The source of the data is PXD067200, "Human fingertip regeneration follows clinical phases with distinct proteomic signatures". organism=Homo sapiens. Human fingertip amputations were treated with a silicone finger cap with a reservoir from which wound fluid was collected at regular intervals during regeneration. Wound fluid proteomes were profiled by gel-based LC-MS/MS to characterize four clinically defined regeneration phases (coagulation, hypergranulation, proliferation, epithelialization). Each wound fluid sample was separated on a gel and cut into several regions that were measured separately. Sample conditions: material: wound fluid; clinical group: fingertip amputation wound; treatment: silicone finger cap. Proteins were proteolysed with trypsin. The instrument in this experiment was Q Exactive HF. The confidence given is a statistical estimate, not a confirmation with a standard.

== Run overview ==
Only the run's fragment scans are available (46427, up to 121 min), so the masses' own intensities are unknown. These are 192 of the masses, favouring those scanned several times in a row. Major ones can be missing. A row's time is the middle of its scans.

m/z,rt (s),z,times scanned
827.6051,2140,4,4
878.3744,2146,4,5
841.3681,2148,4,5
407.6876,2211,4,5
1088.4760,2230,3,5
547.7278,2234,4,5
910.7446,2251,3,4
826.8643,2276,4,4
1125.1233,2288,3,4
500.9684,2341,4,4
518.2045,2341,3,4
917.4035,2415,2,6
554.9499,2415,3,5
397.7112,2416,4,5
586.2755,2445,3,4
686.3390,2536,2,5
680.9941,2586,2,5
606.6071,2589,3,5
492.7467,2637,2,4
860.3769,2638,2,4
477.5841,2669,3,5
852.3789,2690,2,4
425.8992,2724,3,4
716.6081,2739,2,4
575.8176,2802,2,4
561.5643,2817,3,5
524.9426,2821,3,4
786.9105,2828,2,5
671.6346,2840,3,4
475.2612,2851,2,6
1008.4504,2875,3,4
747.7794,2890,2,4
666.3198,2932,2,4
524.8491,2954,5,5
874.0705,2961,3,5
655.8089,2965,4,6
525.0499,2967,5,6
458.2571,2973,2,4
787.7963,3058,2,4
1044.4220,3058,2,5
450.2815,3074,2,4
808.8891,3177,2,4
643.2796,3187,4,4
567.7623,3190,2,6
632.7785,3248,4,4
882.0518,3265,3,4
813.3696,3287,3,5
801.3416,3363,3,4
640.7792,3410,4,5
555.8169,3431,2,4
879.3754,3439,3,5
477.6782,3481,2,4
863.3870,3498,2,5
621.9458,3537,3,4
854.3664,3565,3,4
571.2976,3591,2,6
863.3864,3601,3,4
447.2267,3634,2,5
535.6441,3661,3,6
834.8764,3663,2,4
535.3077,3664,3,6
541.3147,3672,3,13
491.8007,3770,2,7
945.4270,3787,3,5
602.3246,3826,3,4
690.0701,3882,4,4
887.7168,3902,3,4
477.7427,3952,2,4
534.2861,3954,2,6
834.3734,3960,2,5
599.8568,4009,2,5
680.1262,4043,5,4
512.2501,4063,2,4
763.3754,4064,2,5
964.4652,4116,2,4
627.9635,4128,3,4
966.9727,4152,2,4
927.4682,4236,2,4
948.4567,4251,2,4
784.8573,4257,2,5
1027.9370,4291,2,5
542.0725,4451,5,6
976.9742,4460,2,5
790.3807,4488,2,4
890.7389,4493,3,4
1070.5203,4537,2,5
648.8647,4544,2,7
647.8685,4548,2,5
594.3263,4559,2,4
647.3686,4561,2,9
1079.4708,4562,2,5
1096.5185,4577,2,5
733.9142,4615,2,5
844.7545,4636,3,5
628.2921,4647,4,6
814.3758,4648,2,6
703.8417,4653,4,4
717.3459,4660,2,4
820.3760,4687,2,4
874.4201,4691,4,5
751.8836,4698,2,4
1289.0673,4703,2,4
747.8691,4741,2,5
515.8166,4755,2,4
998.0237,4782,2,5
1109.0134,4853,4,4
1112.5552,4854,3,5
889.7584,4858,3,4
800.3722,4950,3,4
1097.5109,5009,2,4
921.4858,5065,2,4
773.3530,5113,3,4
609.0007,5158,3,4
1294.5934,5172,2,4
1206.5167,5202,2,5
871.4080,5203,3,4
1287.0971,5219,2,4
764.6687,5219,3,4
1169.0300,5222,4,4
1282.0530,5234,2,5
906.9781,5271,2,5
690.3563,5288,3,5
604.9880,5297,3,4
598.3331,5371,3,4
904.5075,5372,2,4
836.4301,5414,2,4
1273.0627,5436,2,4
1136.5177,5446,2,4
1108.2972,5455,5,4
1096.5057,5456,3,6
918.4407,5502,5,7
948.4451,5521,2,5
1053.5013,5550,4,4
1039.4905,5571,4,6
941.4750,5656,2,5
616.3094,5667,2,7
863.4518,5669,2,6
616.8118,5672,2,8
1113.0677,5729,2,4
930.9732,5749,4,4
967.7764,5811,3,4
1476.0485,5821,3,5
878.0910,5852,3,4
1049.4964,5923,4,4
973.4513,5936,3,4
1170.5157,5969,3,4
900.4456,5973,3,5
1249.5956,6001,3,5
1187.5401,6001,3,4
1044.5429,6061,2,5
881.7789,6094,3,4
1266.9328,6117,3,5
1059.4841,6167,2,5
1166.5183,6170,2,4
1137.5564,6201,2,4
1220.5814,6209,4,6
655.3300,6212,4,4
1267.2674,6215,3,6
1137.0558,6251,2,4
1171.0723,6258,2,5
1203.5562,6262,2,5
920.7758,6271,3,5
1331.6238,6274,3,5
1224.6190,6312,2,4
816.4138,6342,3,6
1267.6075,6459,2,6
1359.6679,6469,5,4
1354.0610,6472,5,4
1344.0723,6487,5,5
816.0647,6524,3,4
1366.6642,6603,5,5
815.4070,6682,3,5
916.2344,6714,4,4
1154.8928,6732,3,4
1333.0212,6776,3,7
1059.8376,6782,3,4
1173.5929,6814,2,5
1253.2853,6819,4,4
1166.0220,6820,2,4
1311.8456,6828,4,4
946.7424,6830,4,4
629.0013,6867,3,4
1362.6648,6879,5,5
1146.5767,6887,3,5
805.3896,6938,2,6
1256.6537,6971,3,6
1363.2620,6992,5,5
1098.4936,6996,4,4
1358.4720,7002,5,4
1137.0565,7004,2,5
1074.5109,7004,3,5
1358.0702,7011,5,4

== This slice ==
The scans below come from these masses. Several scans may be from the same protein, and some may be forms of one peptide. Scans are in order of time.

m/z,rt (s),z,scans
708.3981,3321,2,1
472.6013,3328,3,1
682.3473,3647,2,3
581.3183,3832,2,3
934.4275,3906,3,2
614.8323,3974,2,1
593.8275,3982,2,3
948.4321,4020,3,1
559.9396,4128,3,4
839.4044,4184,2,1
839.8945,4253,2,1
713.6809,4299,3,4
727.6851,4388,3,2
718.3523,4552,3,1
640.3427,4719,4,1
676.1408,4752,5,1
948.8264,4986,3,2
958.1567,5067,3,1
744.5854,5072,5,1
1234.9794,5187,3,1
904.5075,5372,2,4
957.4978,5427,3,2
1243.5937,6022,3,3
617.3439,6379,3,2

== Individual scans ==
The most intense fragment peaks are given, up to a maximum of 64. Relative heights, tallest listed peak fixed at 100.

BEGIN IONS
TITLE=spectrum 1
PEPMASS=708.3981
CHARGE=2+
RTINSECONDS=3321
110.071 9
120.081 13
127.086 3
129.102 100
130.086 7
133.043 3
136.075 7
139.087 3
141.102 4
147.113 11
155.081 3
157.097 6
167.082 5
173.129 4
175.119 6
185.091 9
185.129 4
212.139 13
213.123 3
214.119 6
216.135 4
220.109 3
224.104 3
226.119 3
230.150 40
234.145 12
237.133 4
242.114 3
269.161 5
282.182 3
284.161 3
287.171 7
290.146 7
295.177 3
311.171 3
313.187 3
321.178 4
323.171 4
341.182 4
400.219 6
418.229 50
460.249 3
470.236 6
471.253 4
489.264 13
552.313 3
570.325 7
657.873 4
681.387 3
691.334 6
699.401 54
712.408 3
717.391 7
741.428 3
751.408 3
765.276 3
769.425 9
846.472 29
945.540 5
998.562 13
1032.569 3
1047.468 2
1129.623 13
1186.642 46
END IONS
Annotation: 147.113 is y1; 234.145 is y2; 321.178 is y3; 418.229 is y4; 489.264 is y5; 699.401 is y7; 846.472 is y8; 945.540 is y9; 1032.569 is y10; 1129.623 is y11; 1186.642 is y12; 657.873 is y13²⁺; 230.150 is b2; 287.171 is b3; 471.253 is b5; 570.325 is b6; 717.391 is b7; 998.562 is b10; 129.102 is y1-H2O; 130.086 is y1-NH3; 216.135 is y2-H2O; 400.219 is y4-H2O; 681.387 is y7-H2O; 212.139 is b2-H2O; 213.123 is b2-NH3; 269.161 is b3-H2O; 552.313 is b6-H2O; 127.086 is int. GP-CO; 155.081 is int. GP; 157.097 is int. PS-CO; 167.082 is int. PS-H2O; 185.091 is int. PS; 185.129 is int. LA; 224.104 is int. GPS-H2O; 242.114 is int. GPS; 282.182 is int. PLA; 284.161 is int. PSV; 341.182 is int. GPSV; 120.081 is imm. F
Possible sequences:
1) TKGPSVFPLAPSSK, confident, 99%
From: Immunoglobulin gamma-1 heavy chain (P0DOX5) (or a close relative)

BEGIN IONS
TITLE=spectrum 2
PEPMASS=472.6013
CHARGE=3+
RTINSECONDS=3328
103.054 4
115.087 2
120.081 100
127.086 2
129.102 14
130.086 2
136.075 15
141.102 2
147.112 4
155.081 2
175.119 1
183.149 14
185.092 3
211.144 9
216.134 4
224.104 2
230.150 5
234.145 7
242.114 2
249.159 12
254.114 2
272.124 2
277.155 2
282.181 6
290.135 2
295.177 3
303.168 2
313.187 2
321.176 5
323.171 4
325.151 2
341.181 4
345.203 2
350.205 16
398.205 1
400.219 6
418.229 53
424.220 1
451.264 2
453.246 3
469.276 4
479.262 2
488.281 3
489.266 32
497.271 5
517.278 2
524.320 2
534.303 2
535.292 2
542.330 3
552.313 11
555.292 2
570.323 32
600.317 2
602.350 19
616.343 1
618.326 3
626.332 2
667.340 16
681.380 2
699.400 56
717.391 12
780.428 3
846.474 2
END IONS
The same neutral mass as scan 1, at another charge and at about the same time. The peaks in common include scan 1's b7, y1, y2, y3, y4, y5, y7 and y8.
Annotation: 147.112 is y1; 234.145 is y2; 321.176 is y3; 418.229 is y4; 489.266 is y5; 602.350 is y6; 699.400 is y7; 350.205 is y7²⁺; 846.474 is y8; 230.150 is b2; 570.323 is b6; 717.391 is b7; 129.102 is y1-H2O; 130.086 is y1-NH3; 216.134 is y2-H2O; 303.168 is y3-H2O; 400.219 is y4-H2O; 453.246 is b5-H2O; 552.313 is b6-H2O; 277.155 is b6-NH3²⁺; 542.330 is a6; 127.086 is int. GP-CO; 155.081 is int. GP; 183.149 is int. PL-CO; 185.092 is int. PS; 211.144 is int. PL; 224.104 is int. GPS-H2O; 242.114 is int. GPS; 254.114 is int. PSS-H2O; 272.124 is int. PSS; 282.181 is int. PLA; 341.181 is int. GPSV; 120.081 is imm. F
Possible sequences:
1) TKGPSVFPLAPSSK, confident, 99%
From: Immunoglobulin gamma-1 heavy chain (P0DOX5) (or a close relative)

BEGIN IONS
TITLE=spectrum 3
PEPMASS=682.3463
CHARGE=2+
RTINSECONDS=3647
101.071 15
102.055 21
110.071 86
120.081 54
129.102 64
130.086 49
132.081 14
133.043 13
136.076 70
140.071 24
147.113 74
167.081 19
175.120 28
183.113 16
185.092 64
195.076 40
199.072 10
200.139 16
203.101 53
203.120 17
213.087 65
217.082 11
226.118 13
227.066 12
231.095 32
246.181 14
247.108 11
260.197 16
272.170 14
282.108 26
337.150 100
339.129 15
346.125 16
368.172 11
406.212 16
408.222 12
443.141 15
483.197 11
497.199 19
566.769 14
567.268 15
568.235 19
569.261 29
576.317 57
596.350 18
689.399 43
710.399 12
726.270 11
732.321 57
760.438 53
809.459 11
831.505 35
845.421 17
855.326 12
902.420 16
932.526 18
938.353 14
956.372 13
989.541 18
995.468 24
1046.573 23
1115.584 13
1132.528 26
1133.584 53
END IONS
Annotation: 147.113 is y1; 246.181 is y2; 576.317 is y5; 689.399 is y6; 760.438 is y7; 932.526 is y9; 989.541 is y10; 1046.573 is y11; 1133.584 is y12; 231.095 is b2; 129.102 is y1-H2O; 130.086 is y1-NH3; 1115.584 is y12-H2O; 213.087 is b2-H2O; 102.055 is a1; 203.101 is a2; 133.043 is imm. C(cam)
Possible sequences:
1) (+42.01)-STSGGTAALGC(+57.02)LVK, leaning, 80%
From: Immunoglobulin gamma-1 heavy chain (P0DOX5) (or a close relative), if the peptide is right

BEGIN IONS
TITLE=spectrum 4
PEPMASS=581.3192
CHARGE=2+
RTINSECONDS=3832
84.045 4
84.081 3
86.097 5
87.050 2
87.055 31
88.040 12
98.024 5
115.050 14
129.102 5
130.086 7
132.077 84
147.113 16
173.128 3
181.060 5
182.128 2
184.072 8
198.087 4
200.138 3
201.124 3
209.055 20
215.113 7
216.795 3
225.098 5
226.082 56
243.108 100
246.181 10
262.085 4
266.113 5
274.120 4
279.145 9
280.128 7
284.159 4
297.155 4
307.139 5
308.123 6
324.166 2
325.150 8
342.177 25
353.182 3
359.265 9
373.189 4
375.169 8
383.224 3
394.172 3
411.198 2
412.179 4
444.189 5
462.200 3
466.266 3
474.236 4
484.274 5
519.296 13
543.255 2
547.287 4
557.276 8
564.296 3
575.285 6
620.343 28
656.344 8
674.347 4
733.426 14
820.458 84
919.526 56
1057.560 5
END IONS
Annotation: 147.113 is y1; 246.181 is y2; 359.265 is y3; 519.296 is y4; 620.343 is y5; 733.426 is y6; 820.458 is y7; 919.526 is y8; 243.108 is b2; 342.177 is b3; 129.102 is y1-H2O; 130.086 is y1-NH3; 225.098 is b2-H2O; 226.082 is b2-NH3; 324.166 is b3-H2O; 325.150 is b3-NH3; 411.198 is b4-H2O; 412.179 is b4-NH3; 87.055 is a1; 215.113 is a2; 173.128 is int. SL-CO; 201.124 is int. SL; 262.085 is int. TC(+57.02); 274.120 is int. C(+57.02)L; 373.189 is int. C(+57.02)LV; 375.169 is int. LTC(+57.02); 462.200 is int. SLTC(+57.02); 474.236 is int. TC(+57.02)LV; 84.045 is imm. Q-NH3; 84.081 is imm. K-NH3; 86.097 is imm. L/I
Possible sequences:
1) NQVSLTC(+57.02)LVK, confident, 99%
From: Immunoglobulin gamma-1 heavy chain (P0DOX5) (or a close relative)

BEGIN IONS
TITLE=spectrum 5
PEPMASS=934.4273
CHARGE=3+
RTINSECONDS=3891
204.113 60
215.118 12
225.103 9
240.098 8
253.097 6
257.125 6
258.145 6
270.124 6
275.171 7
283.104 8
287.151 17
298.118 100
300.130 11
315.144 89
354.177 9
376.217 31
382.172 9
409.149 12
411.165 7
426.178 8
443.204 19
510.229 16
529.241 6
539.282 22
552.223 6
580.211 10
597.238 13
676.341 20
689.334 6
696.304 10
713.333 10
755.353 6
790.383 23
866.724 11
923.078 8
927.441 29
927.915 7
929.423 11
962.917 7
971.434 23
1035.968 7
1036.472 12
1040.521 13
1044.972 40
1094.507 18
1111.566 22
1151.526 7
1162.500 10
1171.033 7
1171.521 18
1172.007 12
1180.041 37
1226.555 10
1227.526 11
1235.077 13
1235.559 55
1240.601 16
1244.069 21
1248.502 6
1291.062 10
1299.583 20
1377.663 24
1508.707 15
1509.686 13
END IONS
Annotation: 275.171 is y2; 376.217 is y3; 539.282 is y4; 676.341 is y5; 790.383 is y6; 927.441 is y7; 1040.521 is y8; 1111.566 is y9; 1240.601 is y10; 1377.663 is y11; 689.334 is y11²⁺; 1508.707 is y12; 927.915 is y15²⁺; 971.434 is y16²⁺; 1044.972 is y17²⁺; 1094.507 is y18²⁺; 1151.526 is y19²⁺; 1180.041 is y20²⁺; 1244.069 is y21²⁺; 315.144 is b2; 443.204 is b3; 713.333 is b6; 258.145 is y2-NH3; 962.917 is y16-NH3²⁺; 1035.968 is y17-H2O²⁺; 1171.033 is y20-H2O²⁺; 1171.521 is y20-NH3²⁺; 1235.559 is y21-NH3²⁺; 1299.583 is y22-NH3²⁺; 298.118 is b2-NH3; 426.178 is b3-NH3; 597.238 is b5-NH3; 696.304 is b6-NH3; 929.423 is b8-H2O; 287.151 is a2; 257.125 is int. QQ; 300.130 is int. QGN; 1036.472 is y17-H2O²⁺ M+1
Possible sequences:
1) WQQGNVFSC(+57.02)SVMHEALHNHYTQK, confident, 99%
From: Immunoglobulin gamma-1 heavy chain (P0DOX5) (or a close relative)

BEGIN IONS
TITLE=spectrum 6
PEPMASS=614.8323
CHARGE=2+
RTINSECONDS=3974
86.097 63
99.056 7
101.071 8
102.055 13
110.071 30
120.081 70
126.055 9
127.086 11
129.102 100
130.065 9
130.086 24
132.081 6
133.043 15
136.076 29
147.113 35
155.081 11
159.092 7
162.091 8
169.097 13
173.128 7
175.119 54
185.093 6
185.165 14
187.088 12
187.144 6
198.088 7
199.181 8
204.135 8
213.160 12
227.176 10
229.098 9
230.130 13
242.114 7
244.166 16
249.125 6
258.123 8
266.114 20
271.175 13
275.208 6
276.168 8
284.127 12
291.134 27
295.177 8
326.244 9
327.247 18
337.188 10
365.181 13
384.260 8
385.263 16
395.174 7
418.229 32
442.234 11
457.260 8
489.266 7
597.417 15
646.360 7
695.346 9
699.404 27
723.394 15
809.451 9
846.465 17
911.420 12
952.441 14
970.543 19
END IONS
Against scan 1, the neutral mass is about 187.13 Da lighter. Recurring here: that scan's y1, y4, y5, y7 and y8. Moved by the same mass: scan 1's b5 to 284.127 (b3 here).
Annotation: 147.113 is y1; 418.229 is y4; 489.266 is y5; 699.404 is y7; 846.465 is y8; 284.127 is b3; 129.102 is y1-H2O; 130.086 is y1-NH3; 266.114 is b3-H2O; 365.181 is b4-H2O; 169.097 is a2; 86.097 is imm. L/I; 120.081 is imm. F
Possible sequences:
1) (+42.01)-GPSVFPLAPSSK, leaning, 75%
From: Immunoglobulin gamma-1 heavy chain (P0DOX5) (or a close relative), if the peptide is right

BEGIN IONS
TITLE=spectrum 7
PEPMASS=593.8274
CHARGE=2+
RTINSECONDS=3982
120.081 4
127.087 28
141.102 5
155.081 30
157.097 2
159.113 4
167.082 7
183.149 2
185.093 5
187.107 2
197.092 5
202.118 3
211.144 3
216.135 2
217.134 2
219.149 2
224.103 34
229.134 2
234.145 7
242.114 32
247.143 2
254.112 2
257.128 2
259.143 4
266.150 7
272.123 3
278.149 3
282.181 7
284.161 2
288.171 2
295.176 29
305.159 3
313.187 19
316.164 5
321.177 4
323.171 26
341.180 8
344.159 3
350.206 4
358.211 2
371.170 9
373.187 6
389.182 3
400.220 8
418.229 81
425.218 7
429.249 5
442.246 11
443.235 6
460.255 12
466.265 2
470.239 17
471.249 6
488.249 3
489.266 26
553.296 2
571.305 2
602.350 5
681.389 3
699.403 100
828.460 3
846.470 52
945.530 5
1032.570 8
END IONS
Relative to scan 1, the neutral mass is about 229.14 Da lighter. Recurring here: that scan's y2, y3, y4, y5, y7, y8, y9 and y10. Shifted by that mass: scan 1's b5 to 242.114 (b3 here), b6 to 341.180 (b4 here), b7 to 488.249 (b5 here).
Annotation: 234.145 is y2; 321.177 is y3; 418.229 is y4; 489.266 is y5; 602.350 is y6; 699.403 is y7; 350.206 is y7²⁺; 846.470 is y8; 945.530 is y9; 1032.570 is y10; 155.081 is b2; 242.114 is b3; 341.180 is b4; 488.249 is b5; 216.135 is y2-H2O; 400.220 is y4-H2O; 681.389 is y7-H2O; 828.460 is y8-H2O; 224.103 is b3-H2O; 323.171 is b4-H2O; 470.239 is b5-H2O; 127.087 is a2; 313.187 is a4; 460.255 is a5; 157.097 is int. PS-CO; 159.113 is int. SV-CO; 167.082 is int. PS-H2O; 183.149 is int. PL-CO; 185.093 is int. PS; 187.107 is int. SV; 211.144 is int. PL; 219.149 is int. VF-CO; 247.143 is int. VF; 254.112 is int. PSS-H2O; 266.150 is int. PSV-H2O; 272.123 is int. PSS; 282.181 is int. PLA; 284.161 is int. PSV; 358.211 is int. FPL; 429.249 is int. FPLA; 466.265 is int. PLAPS; 553.296 is int. PLAPSS; 120.081 is imm. F
Possible sequences:
1) GPSVFPLAPSSK, confident, 99%
From: Immunoglobulin gamma-1 heavy chain (P0DOX5) (or a close relative)

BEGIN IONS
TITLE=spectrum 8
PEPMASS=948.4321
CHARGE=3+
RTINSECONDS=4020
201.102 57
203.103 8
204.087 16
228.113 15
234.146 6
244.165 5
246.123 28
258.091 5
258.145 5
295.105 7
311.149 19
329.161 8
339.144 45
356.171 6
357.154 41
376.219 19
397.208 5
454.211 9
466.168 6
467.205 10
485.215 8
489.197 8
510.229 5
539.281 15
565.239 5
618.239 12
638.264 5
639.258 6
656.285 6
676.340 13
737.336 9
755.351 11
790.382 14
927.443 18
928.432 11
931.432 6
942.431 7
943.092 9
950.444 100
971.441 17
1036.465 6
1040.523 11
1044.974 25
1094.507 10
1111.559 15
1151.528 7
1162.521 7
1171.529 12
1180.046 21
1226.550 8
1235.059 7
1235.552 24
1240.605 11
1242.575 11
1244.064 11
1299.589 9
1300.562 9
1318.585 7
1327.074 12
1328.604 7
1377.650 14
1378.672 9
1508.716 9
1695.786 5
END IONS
Relative to scan 5, this peptide measures about 42.01 Da heavier. Shared peaks include scan 5's y11, y12, y16²⁺, y17²⁺, y18²⁺, y19²⁺, y20²⁺ and y21²⁺. Moved by the same mass: that scan's b2 to 357.154, b3 to 485.215, b6 to 755.351.
Annotation: 376.219 is y3; 539.281 is y4; 676.340 is y5; 790.382 is y6; 927.443 is y7; 1040.523 is y8; 1111.559 is y9; 1240.605 is y10; 1377.650 is y11; 1508.716 is y12; 971.441 is y16²⁺; 1044.974 is y17²⁺; 1094.507 is y18²⁺; 1151.528 is y19²⁺; 1180.046 is y20²⁺; 1244.064 is y21²⁺; 357.154 is b2; 485.215 is b3; 656.285 is b5; 755.351 is b6; 258.145 is y2-NH3; 1036.465 is y17-NH3²⁺; 1171.529 is y20-NH3²⁺; 1235.059 is y21-H2O²⁺; 1235.552 is y21-NH3²⁺; 1299.589 is y22-NH3²⁺; 339.144 is b2-H2O; 467.205 is b3-H2O; 638.264 is b5-H2O; 639.258 is b5-NH3; 737.336 is b6-H2O; 201.102 is a1; 329.161 is a2; 942.431 is parent-H2O³⁺
Possible sequences:
1) (+42.01)-WQQGNVFSC(+57.02)SVMHEALHNHYTQK, fairly confident, 85%
From: Immunoglobulin gamma-1 heavy chain (P0DOX5) (or a close relative)

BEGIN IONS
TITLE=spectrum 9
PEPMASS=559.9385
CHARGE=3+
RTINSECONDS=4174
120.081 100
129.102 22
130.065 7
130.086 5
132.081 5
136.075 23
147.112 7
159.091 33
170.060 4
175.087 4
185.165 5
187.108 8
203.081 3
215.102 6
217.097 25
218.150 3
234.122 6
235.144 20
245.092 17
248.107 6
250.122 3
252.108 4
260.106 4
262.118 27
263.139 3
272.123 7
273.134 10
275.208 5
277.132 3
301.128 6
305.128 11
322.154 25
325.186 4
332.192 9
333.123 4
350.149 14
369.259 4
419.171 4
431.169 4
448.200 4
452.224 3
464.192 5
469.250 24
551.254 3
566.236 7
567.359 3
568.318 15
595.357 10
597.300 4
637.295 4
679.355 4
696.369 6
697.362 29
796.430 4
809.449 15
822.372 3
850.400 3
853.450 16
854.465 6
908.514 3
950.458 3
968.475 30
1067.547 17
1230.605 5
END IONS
Annotation: 147.112 is y1; 218.150 is y2; 332.192 is y3; 469.250 is y4; 568.318 is y5; 697.362 is y6; 796.430 is y7; 853.450 is y8; 968.475 is y9; 1067.547 is y10; 1230.605 is y11; 262.118 is b2; 448.200 is b3; 129.102 is y1-H2O; 130.086 is y1-NH3; 452.224 is y4-NH3; 679.355 is y6-H2O; 950.458 is y9-H2O; 245.092 is b2-NH3; 431.169 is b3-NH3; 234.122 is a2; 187.108 is int. VD-CO; 215.102 is int. VD; 235.144 is int. YV-CO; 252.108 is int. HN; 263.139 is int. YV; 272.123 is int. VDG; 273.134 is int. NW-CO; 301.128 is int. NW; 322.154 is int. WY-CO; 350.149 is int. WY; 464.192 is int. NWY; 120.081 is imm. F; 136.075 is imm. Y; 159.091 is imm. W
Possible sequences:
1) FNWYVDGVEVHNAK, confident, 99%
From: Immunoglobulin gamma-1 heavy chain (P0DOX5) (or a close relative)

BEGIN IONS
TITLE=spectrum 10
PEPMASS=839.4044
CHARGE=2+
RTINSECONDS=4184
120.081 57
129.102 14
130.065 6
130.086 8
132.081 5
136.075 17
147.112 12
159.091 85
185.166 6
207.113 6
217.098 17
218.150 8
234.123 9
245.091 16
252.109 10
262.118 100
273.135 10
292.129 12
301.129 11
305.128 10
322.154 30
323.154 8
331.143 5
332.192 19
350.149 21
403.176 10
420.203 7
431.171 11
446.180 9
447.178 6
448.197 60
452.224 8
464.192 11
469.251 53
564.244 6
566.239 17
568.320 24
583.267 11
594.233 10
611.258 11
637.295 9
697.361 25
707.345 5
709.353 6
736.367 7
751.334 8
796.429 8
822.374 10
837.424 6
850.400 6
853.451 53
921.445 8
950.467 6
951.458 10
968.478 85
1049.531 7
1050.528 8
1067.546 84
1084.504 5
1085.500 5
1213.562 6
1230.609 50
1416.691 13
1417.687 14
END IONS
The same neutral mass as scan 9, in a different charge state and at about the same time. Recurring here: scan 9's y4, y5, y6, y7, y8, y9, y10 and y11.
Annotation: 147.112 is y1; 218.150 is y2; 332.192 is y3; 469.251 is y4; 568.320 is y5; 697.361 is y6; 796.429 is y7; 853.451 is y8; 968.478 is y9; 1067.546 is y10; 1230.609 is y11; 1416.691 is y12; 262.118 is b2; 448.197 is b3; 611.258 is b4; 129.102 is y1-H2O; 130.086 is y1-NH3; 452.224 is y4-NH3; 950.467 is y9-H2O; 951.458 is y9-NH3; 1049.531 is y10-H2O; 1050.528 is y10-NH3; 245.091 is b2-NH3; 431.171 is b3-NH3; 594.233 is b4-NH3; 234.123 is a2; 420.203 is a3; 583.267 is a4; 252.109 is int. HN; 273.135 is int. NW-CO; 301.129 is int. NW; 322.154 is int. WY-CO; 350.149 is int. WY; 464.192 is int. NWY; 564.244 is int. WYVD; 120.081 is imm. F; 136.075 is imm. Y; 159.091 is imm. W; 1417.687 is y12 M+1
Possible sequences:
1) FNWYVDGVEVHNAK, confident, 99%
From: Immunoglobulin gamma-1 heavy chain (P0DOX5) (or a close relative)

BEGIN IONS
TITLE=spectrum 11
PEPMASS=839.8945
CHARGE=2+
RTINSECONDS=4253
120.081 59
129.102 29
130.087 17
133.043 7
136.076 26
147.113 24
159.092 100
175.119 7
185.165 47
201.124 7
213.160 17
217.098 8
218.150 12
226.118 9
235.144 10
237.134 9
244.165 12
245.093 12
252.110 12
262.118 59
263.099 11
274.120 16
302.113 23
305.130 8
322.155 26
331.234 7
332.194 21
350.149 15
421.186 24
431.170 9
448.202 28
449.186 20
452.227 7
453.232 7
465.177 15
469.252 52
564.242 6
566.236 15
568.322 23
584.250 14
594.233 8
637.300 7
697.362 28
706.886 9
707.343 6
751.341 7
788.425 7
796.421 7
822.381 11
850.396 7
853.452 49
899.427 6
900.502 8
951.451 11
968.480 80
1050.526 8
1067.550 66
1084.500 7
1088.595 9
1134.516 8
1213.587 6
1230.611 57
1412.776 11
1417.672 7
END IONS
Annotation: -
Possible sequences: none found

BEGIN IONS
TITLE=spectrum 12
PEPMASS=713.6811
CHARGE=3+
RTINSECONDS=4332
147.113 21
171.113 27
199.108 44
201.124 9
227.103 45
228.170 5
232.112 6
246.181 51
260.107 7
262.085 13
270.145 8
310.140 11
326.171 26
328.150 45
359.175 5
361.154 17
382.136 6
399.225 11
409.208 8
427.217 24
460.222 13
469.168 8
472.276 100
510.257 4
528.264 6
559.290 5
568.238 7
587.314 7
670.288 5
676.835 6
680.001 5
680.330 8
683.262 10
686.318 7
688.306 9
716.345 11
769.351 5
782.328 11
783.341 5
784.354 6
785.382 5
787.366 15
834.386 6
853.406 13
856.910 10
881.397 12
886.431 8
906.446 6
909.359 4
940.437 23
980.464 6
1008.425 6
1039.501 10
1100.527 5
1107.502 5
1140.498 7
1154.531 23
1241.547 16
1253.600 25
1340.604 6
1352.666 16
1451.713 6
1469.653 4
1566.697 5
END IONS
Annotation: 147.113 is y1; 246.181 is y2; 472.276 is y4; 716.345 is y6; 853.406 is y7; 940.437 is y8; 1039.501 is y9; 1154.531 is y10; 1253.600 is y11; 1352.666 is y12; 676.835 is y12²⁺; 856.910 is y15²⁺; 906.446 is y16²⁺; 680.001 is y18³⁺; 199.108 is b2; 328.150 is b3; 427.217 is b4; 528.264 is b5; 787.366 is b7; 886.431 is b8; 1100.527 is b10; 834.386 is b15²⁺; 228.170 is y2-H2O; 310.140 is b3-H2O; 409.208 is b4-H2O; 510.257 is b5-H2O; 670.288 is b6-H2O; 769.351 is b7-H2O; 171.113 is a2; 399.225 is a4; 201.124 is int. VT; 227.103 is int. PE; 232.112 is int. C(+57.02)V-CO; 260.107 is int. C(+57.02)V; 262.085 is int. TC(+57.02); 326.171 is int. PEV; 359.175 is int. C(+57.02)VV; 361.154 is int. VTC(+57.02); 382.136 is int. HED; 460.222 is int. VTC(+57.02)V; 469.168 is int. SHED; 686.318 is int. PEVTC(+57.02)V; 680.330 is y18³⁺ M+1
Possible sequences:
1) TPEVTC(+57.02)VVVDVSHEDPEVK, confident, 99%
From: Immunoglobulin gamma-1 heavy chain (P0DOX5) (or a close relative)

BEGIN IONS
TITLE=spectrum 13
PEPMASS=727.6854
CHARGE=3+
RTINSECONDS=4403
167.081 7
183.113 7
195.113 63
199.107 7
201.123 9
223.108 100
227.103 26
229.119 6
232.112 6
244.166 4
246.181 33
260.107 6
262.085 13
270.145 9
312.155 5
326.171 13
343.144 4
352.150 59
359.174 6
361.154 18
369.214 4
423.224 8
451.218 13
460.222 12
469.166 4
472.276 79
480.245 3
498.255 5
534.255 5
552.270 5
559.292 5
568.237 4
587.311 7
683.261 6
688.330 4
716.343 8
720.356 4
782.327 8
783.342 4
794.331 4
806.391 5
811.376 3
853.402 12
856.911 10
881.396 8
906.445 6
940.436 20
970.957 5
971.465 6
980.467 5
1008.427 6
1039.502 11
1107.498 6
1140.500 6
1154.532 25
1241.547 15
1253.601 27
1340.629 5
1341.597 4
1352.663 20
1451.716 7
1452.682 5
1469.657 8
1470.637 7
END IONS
Relative to scan 12, this peptide measures about 42.01 Da heavier. Shared peaks include scan 12's y7, y8, y9, y10, y11, y12, y15²⁺ and y16²⁺.
Annotation: 246.181 is y2; 472.276 is y4; 716.343 is y6; 853.402 is y7; 940.436 is y8; 1039.502 is y9; 1154.532 is y10; 1253.601 is y11; 1352.663 is y12; 806.391 is y14²⁺; 856.911 is y15²⁺; 906.445 is y16²⁺; 970.957 is y17²⁺; 223.108 is b2-H2O; 352.150 is b3-H2O; 451.218 is b4-H2O; 552.270 is b5-H2O; 183.113 is int. VT-H2O; 199.107 is int. PE-CO; 201.123 is int. VT; 227.103 is int. PE; 229.119 is int. EV; 232.112 is int. C(+57.02)V-CO; 260.107 is int. C(+57.02)V; 262.085 is int. TC(+57.02); 326.171 is int. PEV; 343.144 is int. VTC(+57.02)-H2O; 359.174 is int. C(+57.02)VV; 361.154 is int. VTC(+57.02); 460.222 is int. VTC(+57.02)V; 469.166 is int. SHED; 971.465 is y17²⁺ M+1
Possible sequences:
1) (+42.01)-TPEVTC(+57.02)VVVDVSHEDPEVK, tentative, 60%
From: Immunoglobulin gamma-1 heavy chain (P0DOX5) (or a close relative), if the peptide is right

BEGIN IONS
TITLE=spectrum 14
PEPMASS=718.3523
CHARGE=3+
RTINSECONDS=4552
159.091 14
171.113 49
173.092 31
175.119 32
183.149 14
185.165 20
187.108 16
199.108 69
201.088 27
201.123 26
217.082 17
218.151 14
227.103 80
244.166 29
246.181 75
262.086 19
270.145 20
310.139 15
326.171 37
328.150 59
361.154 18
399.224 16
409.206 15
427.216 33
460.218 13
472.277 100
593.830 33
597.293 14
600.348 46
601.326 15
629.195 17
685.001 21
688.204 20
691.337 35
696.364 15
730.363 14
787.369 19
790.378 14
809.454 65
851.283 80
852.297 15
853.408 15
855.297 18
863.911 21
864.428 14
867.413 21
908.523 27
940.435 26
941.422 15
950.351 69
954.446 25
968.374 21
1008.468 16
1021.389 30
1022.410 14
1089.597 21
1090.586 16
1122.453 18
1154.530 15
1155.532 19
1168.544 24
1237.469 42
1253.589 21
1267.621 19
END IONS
Annotation: -
Possible sequences: none found

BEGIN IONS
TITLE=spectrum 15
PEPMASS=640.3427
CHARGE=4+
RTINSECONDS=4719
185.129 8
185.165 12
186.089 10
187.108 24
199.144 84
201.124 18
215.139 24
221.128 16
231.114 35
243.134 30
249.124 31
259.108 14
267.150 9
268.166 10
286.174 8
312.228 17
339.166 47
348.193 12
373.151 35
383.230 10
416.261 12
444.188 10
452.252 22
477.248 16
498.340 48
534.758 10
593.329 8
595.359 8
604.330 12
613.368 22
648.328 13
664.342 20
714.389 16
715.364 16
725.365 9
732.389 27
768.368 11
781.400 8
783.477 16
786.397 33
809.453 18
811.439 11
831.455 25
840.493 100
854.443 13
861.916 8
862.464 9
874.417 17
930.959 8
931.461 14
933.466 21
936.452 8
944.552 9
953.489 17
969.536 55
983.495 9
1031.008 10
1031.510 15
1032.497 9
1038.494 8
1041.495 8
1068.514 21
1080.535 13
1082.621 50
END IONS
Annotation: 477.248 is y3; 1068.514 is y8; 534.758 is y8²⁺; 874.417 is y13²⁺; 930.959 is y14²⁺; 1031.008 is y16²⁺; 725.365 is y17³⁺; 199.144 is b2; 286.174 is b3; 831.455 is b15²⁺; 936.452 is y7-H2O; 268.166 is b3-H2O; 931.461 is y14²⁺ M+1; 1031.510 is y16²⁺ M+1
Possible sequences:
1) VVSVLTVLHQDWLNGKEYK(+42.01)C(+57.02)K, doubtful, 30%
2) VVSVLTVLHQDWLNGKEYKC(+57.02)K(+42.01), doubtful, 5%
Localization is not certain.
From: Immunoglobulin gamma-1 heavy chain (P0DOX5) (or a close relative), if the peptide is right

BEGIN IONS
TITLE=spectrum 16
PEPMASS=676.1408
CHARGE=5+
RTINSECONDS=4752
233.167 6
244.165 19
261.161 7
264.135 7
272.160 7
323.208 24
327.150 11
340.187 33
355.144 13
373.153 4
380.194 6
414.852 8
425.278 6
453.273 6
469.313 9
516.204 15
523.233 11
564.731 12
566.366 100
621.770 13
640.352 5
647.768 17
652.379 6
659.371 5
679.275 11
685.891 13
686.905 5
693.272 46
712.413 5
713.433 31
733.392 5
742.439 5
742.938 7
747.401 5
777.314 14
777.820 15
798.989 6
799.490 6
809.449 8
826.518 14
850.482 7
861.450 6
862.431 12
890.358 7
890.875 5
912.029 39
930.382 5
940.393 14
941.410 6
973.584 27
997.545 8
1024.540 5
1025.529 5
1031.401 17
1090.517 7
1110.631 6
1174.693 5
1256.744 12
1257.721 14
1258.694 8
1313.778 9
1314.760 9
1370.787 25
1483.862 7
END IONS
Annotation: 244.165 is y2; 469.313 is y4; 566.366 is y5; 713.433 is y6; 826.518 is y7; 973.584 is y8; 1256.744 is y11; 1313.778 is y12; 1370.787 is y13; 685.891 is y13²⁺; 1483.862 is y14; 742.439 is y14²⁺; 798.989 is y15²⁺; 912.029 is y17²⁺; 777.820 is b13²⁺; 890.875 is b15²⁺; 516.204 is b4-NH3; 233.167 is int. FL-CO; 261.161 is int. FL; 323.208 is int. PPK; 340.187 is int. PEL; 355.144 is int. C(+57.02)PP; 453.273 is int. PELL; 523.233 is int. PPC(+57.02)PA; 742.938 is y14²⁺ M+1; 799.490 is y15²⁺ M+1
Possible sequences:
1) SC(+57.02)DK(+42.05)THTC(+57.02)PPC(+57.02)PAPELLGGPSVFLFPPKPK, doubtful, 35%
From: Immunoglobulin gamma-1 heavy chain (P0DOX5) (or a close relative), if the peptide is right

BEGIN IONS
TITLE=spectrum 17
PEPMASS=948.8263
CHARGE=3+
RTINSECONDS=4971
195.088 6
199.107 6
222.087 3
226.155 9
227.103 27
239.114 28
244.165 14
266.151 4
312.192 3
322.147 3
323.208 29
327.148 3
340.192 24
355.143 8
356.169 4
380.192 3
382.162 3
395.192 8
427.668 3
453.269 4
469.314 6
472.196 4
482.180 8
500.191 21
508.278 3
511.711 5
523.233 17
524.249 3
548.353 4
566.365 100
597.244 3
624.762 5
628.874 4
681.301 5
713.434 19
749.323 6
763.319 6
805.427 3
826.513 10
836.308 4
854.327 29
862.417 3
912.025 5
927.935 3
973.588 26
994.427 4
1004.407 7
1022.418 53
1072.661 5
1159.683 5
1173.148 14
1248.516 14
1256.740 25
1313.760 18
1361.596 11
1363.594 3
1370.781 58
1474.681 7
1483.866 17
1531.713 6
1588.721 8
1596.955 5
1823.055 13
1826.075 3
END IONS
Annotation: 244.165 is y2; 469.314 is y4; 566.365 is y5; 713.434 is y6; 826.513 is y7; 973.588 is y8; 1072.661 is y9; 1159.683 is y10; 1256.740 is y11; 628.874 is y11²⁺; 1313.760 is y12; 1370.781 is y13; 1483.866 is y14; 1596.955 is y15; 1823.055 is y17; 912.025 is y17²⁺; 1173.148 is y22²⁺; 239.114 is b2; 500.191 is b4; 597.244 is b5; 854.327 is b7; 427.668 is b7²⁺; 1022.418 is b9; 511.711 is b9²⁺; 1248.516 is b11; 624.762 is b11²⁺; 1361.596 is b12; 681.301 is b12²⁺; 1474.681 is b13; 1531.713 is b14; 1588.721 is b15; 226.155 is y2-H2O; 322.147 is b3-H2O; 482.180 is b4-H2O; 1004.407 is b9-H2O; 472.196 is a4; 994.427 is a9; 199.107 is int. PE-CO; 227.103 is int. PE; 266.151 is int. PAP; 323.208 is int. PPK; 355.143 is int. C(+57.02)PP; 395.192 is int. PAPE; 453.269 is int. PELL; 508.278 is int. PAPEL; 523.233 is int. PPC(+57.02)PA
Possible sequences:
1) THTC(+57.02)PPC(+57.02)PAPELLGGPSVFLFPPKPK, confident, 99%
From: Immunoglobulin gamma-1 heavy chain (P0DOX5) (or a close relative)

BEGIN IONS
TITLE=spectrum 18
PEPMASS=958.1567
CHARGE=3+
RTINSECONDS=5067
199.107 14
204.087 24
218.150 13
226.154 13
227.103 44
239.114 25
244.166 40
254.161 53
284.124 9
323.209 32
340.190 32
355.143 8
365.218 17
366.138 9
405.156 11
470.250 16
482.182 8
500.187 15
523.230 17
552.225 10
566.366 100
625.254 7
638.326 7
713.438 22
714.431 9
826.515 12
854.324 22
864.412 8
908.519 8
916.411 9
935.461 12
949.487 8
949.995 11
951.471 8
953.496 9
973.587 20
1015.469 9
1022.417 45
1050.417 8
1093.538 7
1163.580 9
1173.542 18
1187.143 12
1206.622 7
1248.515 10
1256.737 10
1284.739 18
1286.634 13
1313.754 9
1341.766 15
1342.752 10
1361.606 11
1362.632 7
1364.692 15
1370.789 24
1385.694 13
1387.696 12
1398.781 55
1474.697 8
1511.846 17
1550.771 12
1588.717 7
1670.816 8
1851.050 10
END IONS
Against scan 17, this peptide measures about 27.99 Da heavier. The peaks in common include scan 17's b12, b13, b15, y2, y5, y6, y7 and y8. Moved by the same mass: that scan's y11 to 1284.739, y12 to 1341.766, y13 to 1398.781, y14 to 1511.846, y17 to 1851.050.
Annotation: 244.166 is y2; 566.366 is y5; 713.438 is y6; 826.515 is y7; 973.587 is y8; 1284.739 is y11; 1341.766 is y12; 1398.781 is y13; 1511.846 is y14; 1851.050 is y17; 1187.143 is y22²⁺; 239.114 is b2; 500.187 is b4; 854.324 is b7; 1022.417 is b9; 1248.515 is b11; 1361.606 is b12; 1474.697 is b13; 1588.717 is b15; 226.154 is y2-H2O; 482.182 is b4-H2O; 199.107 is int. PE-CO; 227.103 is int. PE; 323.209 is int. PPK; 355.143 is int. C(+57.02)PP; 523.230 is int. PPC(+57.02)PA
Possible sequences:
1) THTC(+57.02)PPC(+57.02)PAPELLGGPS(+27.99)VFLFPPKPK, fairly confident, 85%
From: Immunoglobulin gamma-1 heavy chain (P0DOX5) (or a close relative)

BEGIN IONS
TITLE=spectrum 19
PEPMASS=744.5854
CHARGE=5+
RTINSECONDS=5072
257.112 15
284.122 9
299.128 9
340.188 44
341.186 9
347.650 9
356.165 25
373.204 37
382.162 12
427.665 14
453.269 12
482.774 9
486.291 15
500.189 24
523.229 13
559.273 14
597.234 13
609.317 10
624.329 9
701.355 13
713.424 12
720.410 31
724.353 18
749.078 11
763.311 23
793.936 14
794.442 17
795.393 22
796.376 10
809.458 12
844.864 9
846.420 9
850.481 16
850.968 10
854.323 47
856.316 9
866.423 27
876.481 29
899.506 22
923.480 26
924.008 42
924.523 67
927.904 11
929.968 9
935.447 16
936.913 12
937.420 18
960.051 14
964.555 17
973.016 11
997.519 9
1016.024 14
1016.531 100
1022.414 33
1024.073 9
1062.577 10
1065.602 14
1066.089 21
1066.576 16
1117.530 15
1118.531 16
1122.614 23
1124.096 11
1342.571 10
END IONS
Annotation: 720.410 is y6; 341.186 is y8³⁺; 794.442 is y13²⁺; 850.968 is y14²⁺; 924.523 is y15²⁺; 1066.089 is y18²⁺; 749.078 is y20³⁺; 500.189 is b4; 597.234 is b5; 299.128 is b5²⁺; 347.650 is b6²⁺; 854.323 is b7; 427.665 is b7²⁺; 1022.414 is b9; 340.188 is int. PEL; 453.269 is int. PELL; 523.229 is int. PPC(+57.02)PA
Possible sequences:
1) THTC(+57.02)PPC(+57.02)PAPELLGGPSVFLFPPKPK(+58.01)DTLMISR, doubtful, 20%
2) THTC(+57.02)PPC(+57.02)PAPELLGGPSVFLFPPK(+58.01)PKDTLMISR, doubtful, 20%
Localization is not certain.
From: Immunoglobulin gamma-1 heavy chain (P0DOX5) (or a close relative), if the peptide is right

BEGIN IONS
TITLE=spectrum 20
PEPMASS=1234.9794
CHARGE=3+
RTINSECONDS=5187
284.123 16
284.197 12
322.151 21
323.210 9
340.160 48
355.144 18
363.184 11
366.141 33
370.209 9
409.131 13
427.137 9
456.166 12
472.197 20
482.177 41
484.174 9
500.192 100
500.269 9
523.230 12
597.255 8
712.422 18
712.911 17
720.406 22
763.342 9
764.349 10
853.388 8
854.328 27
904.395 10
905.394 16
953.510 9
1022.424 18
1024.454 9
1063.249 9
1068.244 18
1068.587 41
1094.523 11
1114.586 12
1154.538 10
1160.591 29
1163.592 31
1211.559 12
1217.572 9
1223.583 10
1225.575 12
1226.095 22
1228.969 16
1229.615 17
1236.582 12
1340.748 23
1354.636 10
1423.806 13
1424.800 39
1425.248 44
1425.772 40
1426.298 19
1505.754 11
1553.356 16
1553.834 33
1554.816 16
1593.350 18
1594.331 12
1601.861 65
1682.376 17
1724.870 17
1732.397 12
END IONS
Annotation: 720.406 is y6; 712.911 is y12²⁺; 1553.834 is y28²⁺; 1682.376 is y30²⁺; 340.160 is b3; 500.192 is b4; 597.255 is b5; 854.328 is b7; 1022.424 is b9; 1593.350 is y29-H2O²⁺; 322.151 is b3-H2O; 482.177 is b4-H2O; 1425.772 is b26-H2O²⁺; 472.197 is a4; 1228.969 is parent-H2O³⁺; 284.197 is int. LLG; 355.144 is int. C(+57.02)PP; 523.230 is int. PPC(+57.02)PA
Possible sequences:
1) THTC(+57.02)PPC(+57.02)PAPELLGGPSVFLFPPKPK(+42.05)DTLMISR, doubtful, 20%
2) THTC(+57.02)PPC(+57.02)PAPELLGGPSVFLFPPK(+42.05)PKDTLMISR, doubtful, 20%
Localization is not certain.
From: Immunoglobulin gamma-1 heavy chain (P0DOX5) (or a close relative), if the peptide is right

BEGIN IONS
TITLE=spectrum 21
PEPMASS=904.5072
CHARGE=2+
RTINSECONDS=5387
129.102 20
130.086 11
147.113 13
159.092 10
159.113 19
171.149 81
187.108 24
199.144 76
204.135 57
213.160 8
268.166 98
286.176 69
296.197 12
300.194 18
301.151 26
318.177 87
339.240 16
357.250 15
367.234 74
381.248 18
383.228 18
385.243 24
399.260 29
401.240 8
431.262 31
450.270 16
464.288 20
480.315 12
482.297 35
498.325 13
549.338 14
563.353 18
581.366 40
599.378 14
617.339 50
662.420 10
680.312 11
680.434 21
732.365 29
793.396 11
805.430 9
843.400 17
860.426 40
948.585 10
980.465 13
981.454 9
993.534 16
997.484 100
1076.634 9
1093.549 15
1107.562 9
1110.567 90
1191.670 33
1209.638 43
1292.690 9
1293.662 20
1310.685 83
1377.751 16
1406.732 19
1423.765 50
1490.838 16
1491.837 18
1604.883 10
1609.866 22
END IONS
Annotation: 147.113 is y1; 204.135 is y2; 318.177 is y3; 431.262 is y4; 617.339 is y5; 732.365 is y6; 860.426 is y7; 997.484 is y8; 1110.567 is y9; 1209.638 is y10; 1310.685 is y11; 1423.765 is y12; 1609.866 is y14; 805.430 is y14²⁺; 199.144 is b2; 286.176 is b3; 385.243 is b4; 498.325 is b5; 599.378 is b6; 948.585 is b9; 1076.634 is b10; 1191.670 is b11; 1377.751 is b12; 1490.838 is b13; 1604.883 is b14; 129.102 is y1-H2O; 130.086 is y1-NH3; 187.108 is y2-NH3; 301.151 is y3-NH3; 843.400 is y7-NH3; 980.465 is y8-NH3; 1093.549 is y9-NH3; 1293.662 is y11-NH3; 1406.732 is y12-NH3; 268.166 is b3-H2O; 367.234 is b4-H2O; 480.315 is b5-H2O; 581.366 is b6-H2O; 680.434 is b7-H2O; 171.149 is a2; 357.250 is a4; 213.160 is int. VL; 399.260 is int. VSVL; 401.240 is int. SVLT; 159.092 is imm. W; 1491.837 is b13 M+1
Possible sequences:
1) VVSVLTVLHQDWLNGK, confident, 99%
From: Immunoglobulin gamma-1 heavy chain (P0DOX5) (or a close relative)

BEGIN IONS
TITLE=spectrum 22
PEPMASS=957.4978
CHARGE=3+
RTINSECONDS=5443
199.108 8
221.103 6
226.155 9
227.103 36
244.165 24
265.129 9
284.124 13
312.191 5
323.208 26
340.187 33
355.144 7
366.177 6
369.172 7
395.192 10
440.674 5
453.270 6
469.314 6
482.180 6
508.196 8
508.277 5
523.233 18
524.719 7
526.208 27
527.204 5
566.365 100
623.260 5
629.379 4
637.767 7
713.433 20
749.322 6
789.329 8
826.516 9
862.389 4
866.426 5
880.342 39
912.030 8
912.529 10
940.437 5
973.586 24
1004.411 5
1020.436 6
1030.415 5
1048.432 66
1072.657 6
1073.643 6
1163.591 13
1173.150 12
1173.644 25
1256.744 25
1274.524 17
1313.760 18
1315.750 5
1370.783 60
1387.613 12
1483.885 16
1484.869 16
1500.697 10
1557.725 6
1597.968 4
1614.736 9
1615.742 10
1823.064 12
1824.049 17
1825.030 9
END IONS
Compared with scan 17, this peptide measures about 26.01 Da heavier. Shared peaks include that scan's y8, y9, y11, y12, y13, y17, y17²⁺ and y22²⁺. Moved by the same mass, divided by the ion's charge: scan 17's b2 to 265.129, b4 to 526.208, b5 to 623.260, b7 to 880.342, b7²⁺ to 440.674.
Annotation: 244.165 is y2; 469.314 is y4; 566.365 is y5; 713.433 is y6; 826.516 is y7; 973.586 is y8; 1072.657 is y9; 1256.744 is y11; 1313.760 is y12; 1370.783 is y13; 1823.064 is y17; 912.030 is y17²⁺; 1173.150 is y22²⁺; 265.129 is b2; 366.177 is b3; 526.208 is b4; 623.260 is b5; 880.342 is b7; 440.674 is b7²⁺; 1048.432 is b9; 524.719 is b9²⁺; 1274.524 is b11; 637.767 is b11²⁺; 1387.613 is b12; 1500.697 is b13; 1557.725 is b14; 1614.736 is b15; 226.155 is y2-H2O; 508.196 is b4-H2O; 1030.415 is b9-H2O; 940.437 is b18-H2O²⁺; 1020.436 is a9; 199.108 is int. PE-CO; 227.103 is int. PE; 323.208 is int. PPK; 340.187 is int. PEL; 355.144 is int. C(+57.02)PP; 395.192 is int. PAPE; 453.270 is int. PELL; 508.277 is int. PAPEL; 523.233 is int. PPC(+57.02)PA; 912.529 is y17²⁺ M+1; 1173.644 is y22²⁺ M+1; 1615.742 is b15 M+1
Possible sequences:
1) (+26.02)-THTC(+57.02)PPC(+57.02)PAPELLGGPSVFLFPPKPK, leaning, 80%
From: Immunoglobulin gamma-1 heavy chain (P0DOX5) (or a close relative), if the peptide is right

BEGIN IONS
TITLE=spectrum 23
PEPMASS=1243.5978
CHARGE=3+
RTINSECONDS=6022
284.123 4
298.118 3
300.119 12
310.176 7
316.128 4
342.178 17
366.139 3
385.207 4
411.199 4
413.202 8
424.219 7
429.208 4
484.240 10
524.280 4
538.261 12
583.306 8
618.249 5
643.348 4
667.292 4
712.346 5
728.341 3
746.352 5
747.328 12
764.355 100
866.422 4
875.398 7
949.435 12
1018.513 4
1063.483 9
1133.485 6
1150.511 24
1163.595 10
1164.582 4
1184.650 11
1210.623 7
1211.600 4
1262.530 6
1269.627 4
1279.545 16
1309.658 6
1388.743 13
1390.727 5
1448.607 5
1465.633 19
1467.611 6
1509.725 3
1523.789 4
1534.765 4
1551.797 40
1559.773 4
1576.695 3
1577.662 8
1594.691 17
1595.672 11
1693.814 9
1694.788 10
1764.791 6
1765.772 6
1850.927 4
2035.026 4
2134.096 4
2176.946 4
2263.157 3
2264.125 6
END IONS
Annotation: 310.176 is y2; 424.219 is y3; 538.261 is y4; 667.292 is y5; 764.355 is y6; 949.435 is y8; 1063.483 is y9; 1150.511 is y10; 1279.545 is y11; 1465.633 is y12; 1594.691 is y13; 1764.791 is y15; 2176.946 is y19; 342.178 is b3; 429.208 is b4; 643.348 is b6; 1018.513 is b18²⁺; 2264.125 is b20; 746.352 is y6-H2O; 747.328 is y6-NH3; 875.398 is y7-NH3; 1133.485 is y10-NH3; 1262.530 is y11-NH3; 1448.607 is y12-NH3; 1576.695 is y13-H2O; 1577.662 is y13-NH3; 411.199 is b4-H2O; 524.280 is b5-H2O; 298.118 is int. EW-H2O; 300.119 is int. PSD; 316.128 is int. EW; 413.202 is int. PSDI; 484.240 is int. PSDIA; 583.306 is int. PSDIAV; 618.249 is int. PENNY
Possible sequences:
1) NQVSLTC(+57.02)LVK(+42.05)GFYPSDIAVEWESNGQPENNYK, leaning, 80%
From: Immunoglobulin gamma-1 heavy chain (P0DOX5) (or a close relative), if the peptide is right

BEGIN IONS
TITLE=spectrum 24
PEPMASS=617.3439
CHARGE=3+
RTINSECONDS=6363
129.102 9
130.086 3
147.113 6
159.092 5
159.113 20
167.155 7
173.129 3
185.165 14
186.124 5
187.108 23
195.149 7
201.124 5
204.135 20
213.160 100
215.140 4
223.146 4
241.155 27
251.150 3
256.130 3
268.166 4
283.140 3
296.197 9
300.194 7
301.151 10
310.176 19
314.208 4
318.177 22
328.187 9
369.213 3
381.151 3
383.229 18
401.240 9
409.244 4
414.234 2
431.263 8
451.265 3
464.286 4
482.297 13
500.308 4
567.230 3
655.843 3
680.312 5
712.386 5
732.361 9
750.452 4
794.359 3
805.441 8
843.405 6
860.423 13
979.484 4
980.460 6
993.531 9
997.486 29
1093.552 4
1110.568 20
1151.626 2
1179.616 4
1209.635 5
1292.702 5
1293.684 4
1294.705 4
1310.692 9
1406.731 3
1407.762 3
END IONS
Against scan 21, the neutral mass is about 42.01 Da heavier. Recurring here: scan 21's y4, y6, y7, y8, y9, y10, y11 and y14²⁺. Moved by the same mass: that scan's b2 to 241.155, b3 to 328.187.
Annotation: 147.113 is y1; 204.135 is y2; 318.177 is y3; 431.263 is y4; 732.361 is y6; 860.423 is y7; 997.486 is y8; 1110.568 is y9; 1209.635 is y10; 1310.692 is y11; 655.843 is y11²⁺; 712.386 is y12²⁺; 805.441 is y14²⁺; 241.155 is b2; 328.187 is b3; 129.102 is y1-H2O; 130.086 is y1-NH3; 186.124 is y2-H2O; 187.108 is y2-NH3; 301.151 is y3-NH3; 414.234 is y4-NH3; 843.405 is y7-NH3; 979.484 is y8-H2O; 980.460 is y8-NH3; 1093.552 is y9-NH3; 1406.731 is y12-NH3; 223.146 is b2-H2O; 310.176 is b3-H2O; 409.244 is b4-H2O; 213.160 is a2; 300.194 is a3; 173.129 is int. TV-CO; 201.124 is int. TV; 215.140 is int. LT; 251.150 is int. LH; 296.197 is int. VLT-H2O; 314.208 is int. VLT; 381.151 is int. HQD; 401.240 is int. SVLT; 451.265 is int. TVLH; 567.230 is int. HQDW; 159.092 is imm. W
Possible sequences:
1) (+42.01)-VVSVLTVLHQDWLNGK, leaning, 80%
From: Immunoglobulin gamma-1 heavy chain (P0DOX5) (or a close relative), if the peptide is right

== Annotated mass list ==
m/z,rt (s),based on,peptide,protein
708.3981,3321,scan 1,TKGPSVFPLAPSSK,Immunoglobulin gamma-1 heavy chain (P0DOX5) (or a close relative)
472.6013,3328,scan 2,TKGPSVFPLAPSSK,Immunoglobulin gamma-1 heavy chain (P0DOX5) (or a close relative)
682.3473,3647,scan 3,(+42.01)-STSGGTAALGC(+57.02)LVK (uncertain),"Immunoglobulin gamma-1 heavy chain (P0DOX5) (or a close relative), if the peptide is right"
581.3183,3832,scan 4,NQVSLTC(+57.02)LVK,Immunoglobulin gamma-1 heavy chain (P0DOX5) (or a close relative)
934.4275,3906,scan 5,WQQGNVFSC(+57.02)SVMHEALHNHYTQK,Immunoglobulin gamma-1 heavy chain (P0DOX5) (or a close relative)
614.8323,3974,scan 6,(+42.01)-GPSVFPLAPSSK (uncertain),"Immunoglobulin gamma-1 heavy chain (P0DOX5) (or a close relative), if the peptide is right"
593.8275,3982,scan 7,GPSVFPLAPSSK,Immunoglobulin gamma-1 heavy chain (P0DOX5) (or a close relative)
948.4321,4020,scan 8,(+42.01)-WQQGNVFSC(+57.02)SVMHEALHNHYTQK,Immunoglobulin gamma-1 heavy chain (P0DOX5) (or a close relative)
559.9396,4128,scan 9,FNWYVDGVEVHNAK,Immunoglobulin gamma-1 heavy chain (P0DOX5) (or a close relative)
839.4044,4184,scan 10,FNWYVDGVEVHNAK,Immunoglobulin gamma-1 heavy chain (P0DOX5) (or a close relative)
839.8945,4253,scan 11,not assigned,-
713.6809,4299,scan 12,TPEVTC(+57.02)VVVDVSHEDPEVK,Immunoglobulin gamma-1 heavy chain (P0DOX5) (or a close relative)
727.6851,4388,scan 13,(+42.01)-TPEVTC(+57.02)VVVDVSHEDPEVK (uncertain),"Immunoglobulin gamma-1 heavy chain (P0DOX5) (or a close relative), if the peptide is right"
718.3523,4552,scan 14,not assigned,-
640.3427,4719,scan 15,VVSVLTVLHQDWLNGKEYK(+42.01)C(+57.02)K (only a guess),"Immunoglobulin gamma-1 heavy chain (P0DOX5) (or a close relative), if the peptide is right"
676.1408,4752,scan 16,SC(+57.02)DK(+42.05)THTC(+57.02)PPC(+57.02)PAPELLGGPSVFLFPPKPK (only a guess),"Immunoglobulin gamma-1 heavy chain (P0DOX5) (or a close relative), if the peptide is right"
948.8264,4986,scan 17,THTC(+57.02)PPC(+57.02)PAPELLGGPSVFLFPPKPK,Immunoglobulin gamma-1 heavy chain (P0DOX5) (or a close relative)
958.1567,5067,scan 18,THTC(+57.02)PPC(+57.02)PAPELLGGPS(+27.99)VFLFPPKPK,Immunoglobulin gamma-1 heavy chain (P0DOX5) (or a close relative)
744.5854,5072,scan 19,THTC(+57.02)PPC(+57.02)PAPELLGGPSVFLFPPKPK(+58.01)DTLMISR (only a guess),"Immunoglobulin gamma-1 heavy chain (P0DOX5) (or a close relative), if the peptide is right"
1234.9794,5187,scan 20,THTC(+57.02)PPC(+57.02)PAPELLGGPSVFLFPPKPK(+42.05)DTLMISR (only a guess),"Immunoglobulin gamma-1 heavy chain (P0DOX5) (or a close relative), if the peptide is right"
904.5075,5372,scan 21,VVSVLTVLHQDWLNGK,Immunoglobulin gamma-1 heavy chain (P0DOX5) (or a close relative)
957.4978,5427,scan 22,(+26.02)-THTC(+57.02)PPC(+57.02)PAPELLGGPSVFLFPPKPK (uncertain),"Immunoglobulin gamma-1 heavy chain (P0DOX5) (or a close relative), if the peptide is right"
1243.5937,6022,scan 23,NQVSLTC(+57.02)LVK(+42.05)GFYPSDIAVEWESNGQPENNYK (uncertain),"Immunoglobulin gamma-1 heavy chain (P0DOX5) (or a close relative), if the peptide is right"
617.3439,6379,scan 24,(+42.01)-VVSVLTVLHQDWLNGK (uncertain),"Immunoglobulin gamma-1 heavy chain (P0DOX5) (or a close relative), if the peptide is right"

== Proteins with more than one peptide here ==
- Scans 1, 2, 4, 5, 7, 8, 9, 10, 12, 17, 18 and 21: 8 peptides of Immunoglobulin gamma-1 heavy chain (P0DOX5). These scans cover residues 122-135, 225-250, 258-290, 304-319, 363-372 and 419-441 of its 449 residues. Each could also come from a close relative. Scans 3, 6, 13, 15, 16, 19, 20, 22, 23 and 24 may belong here too.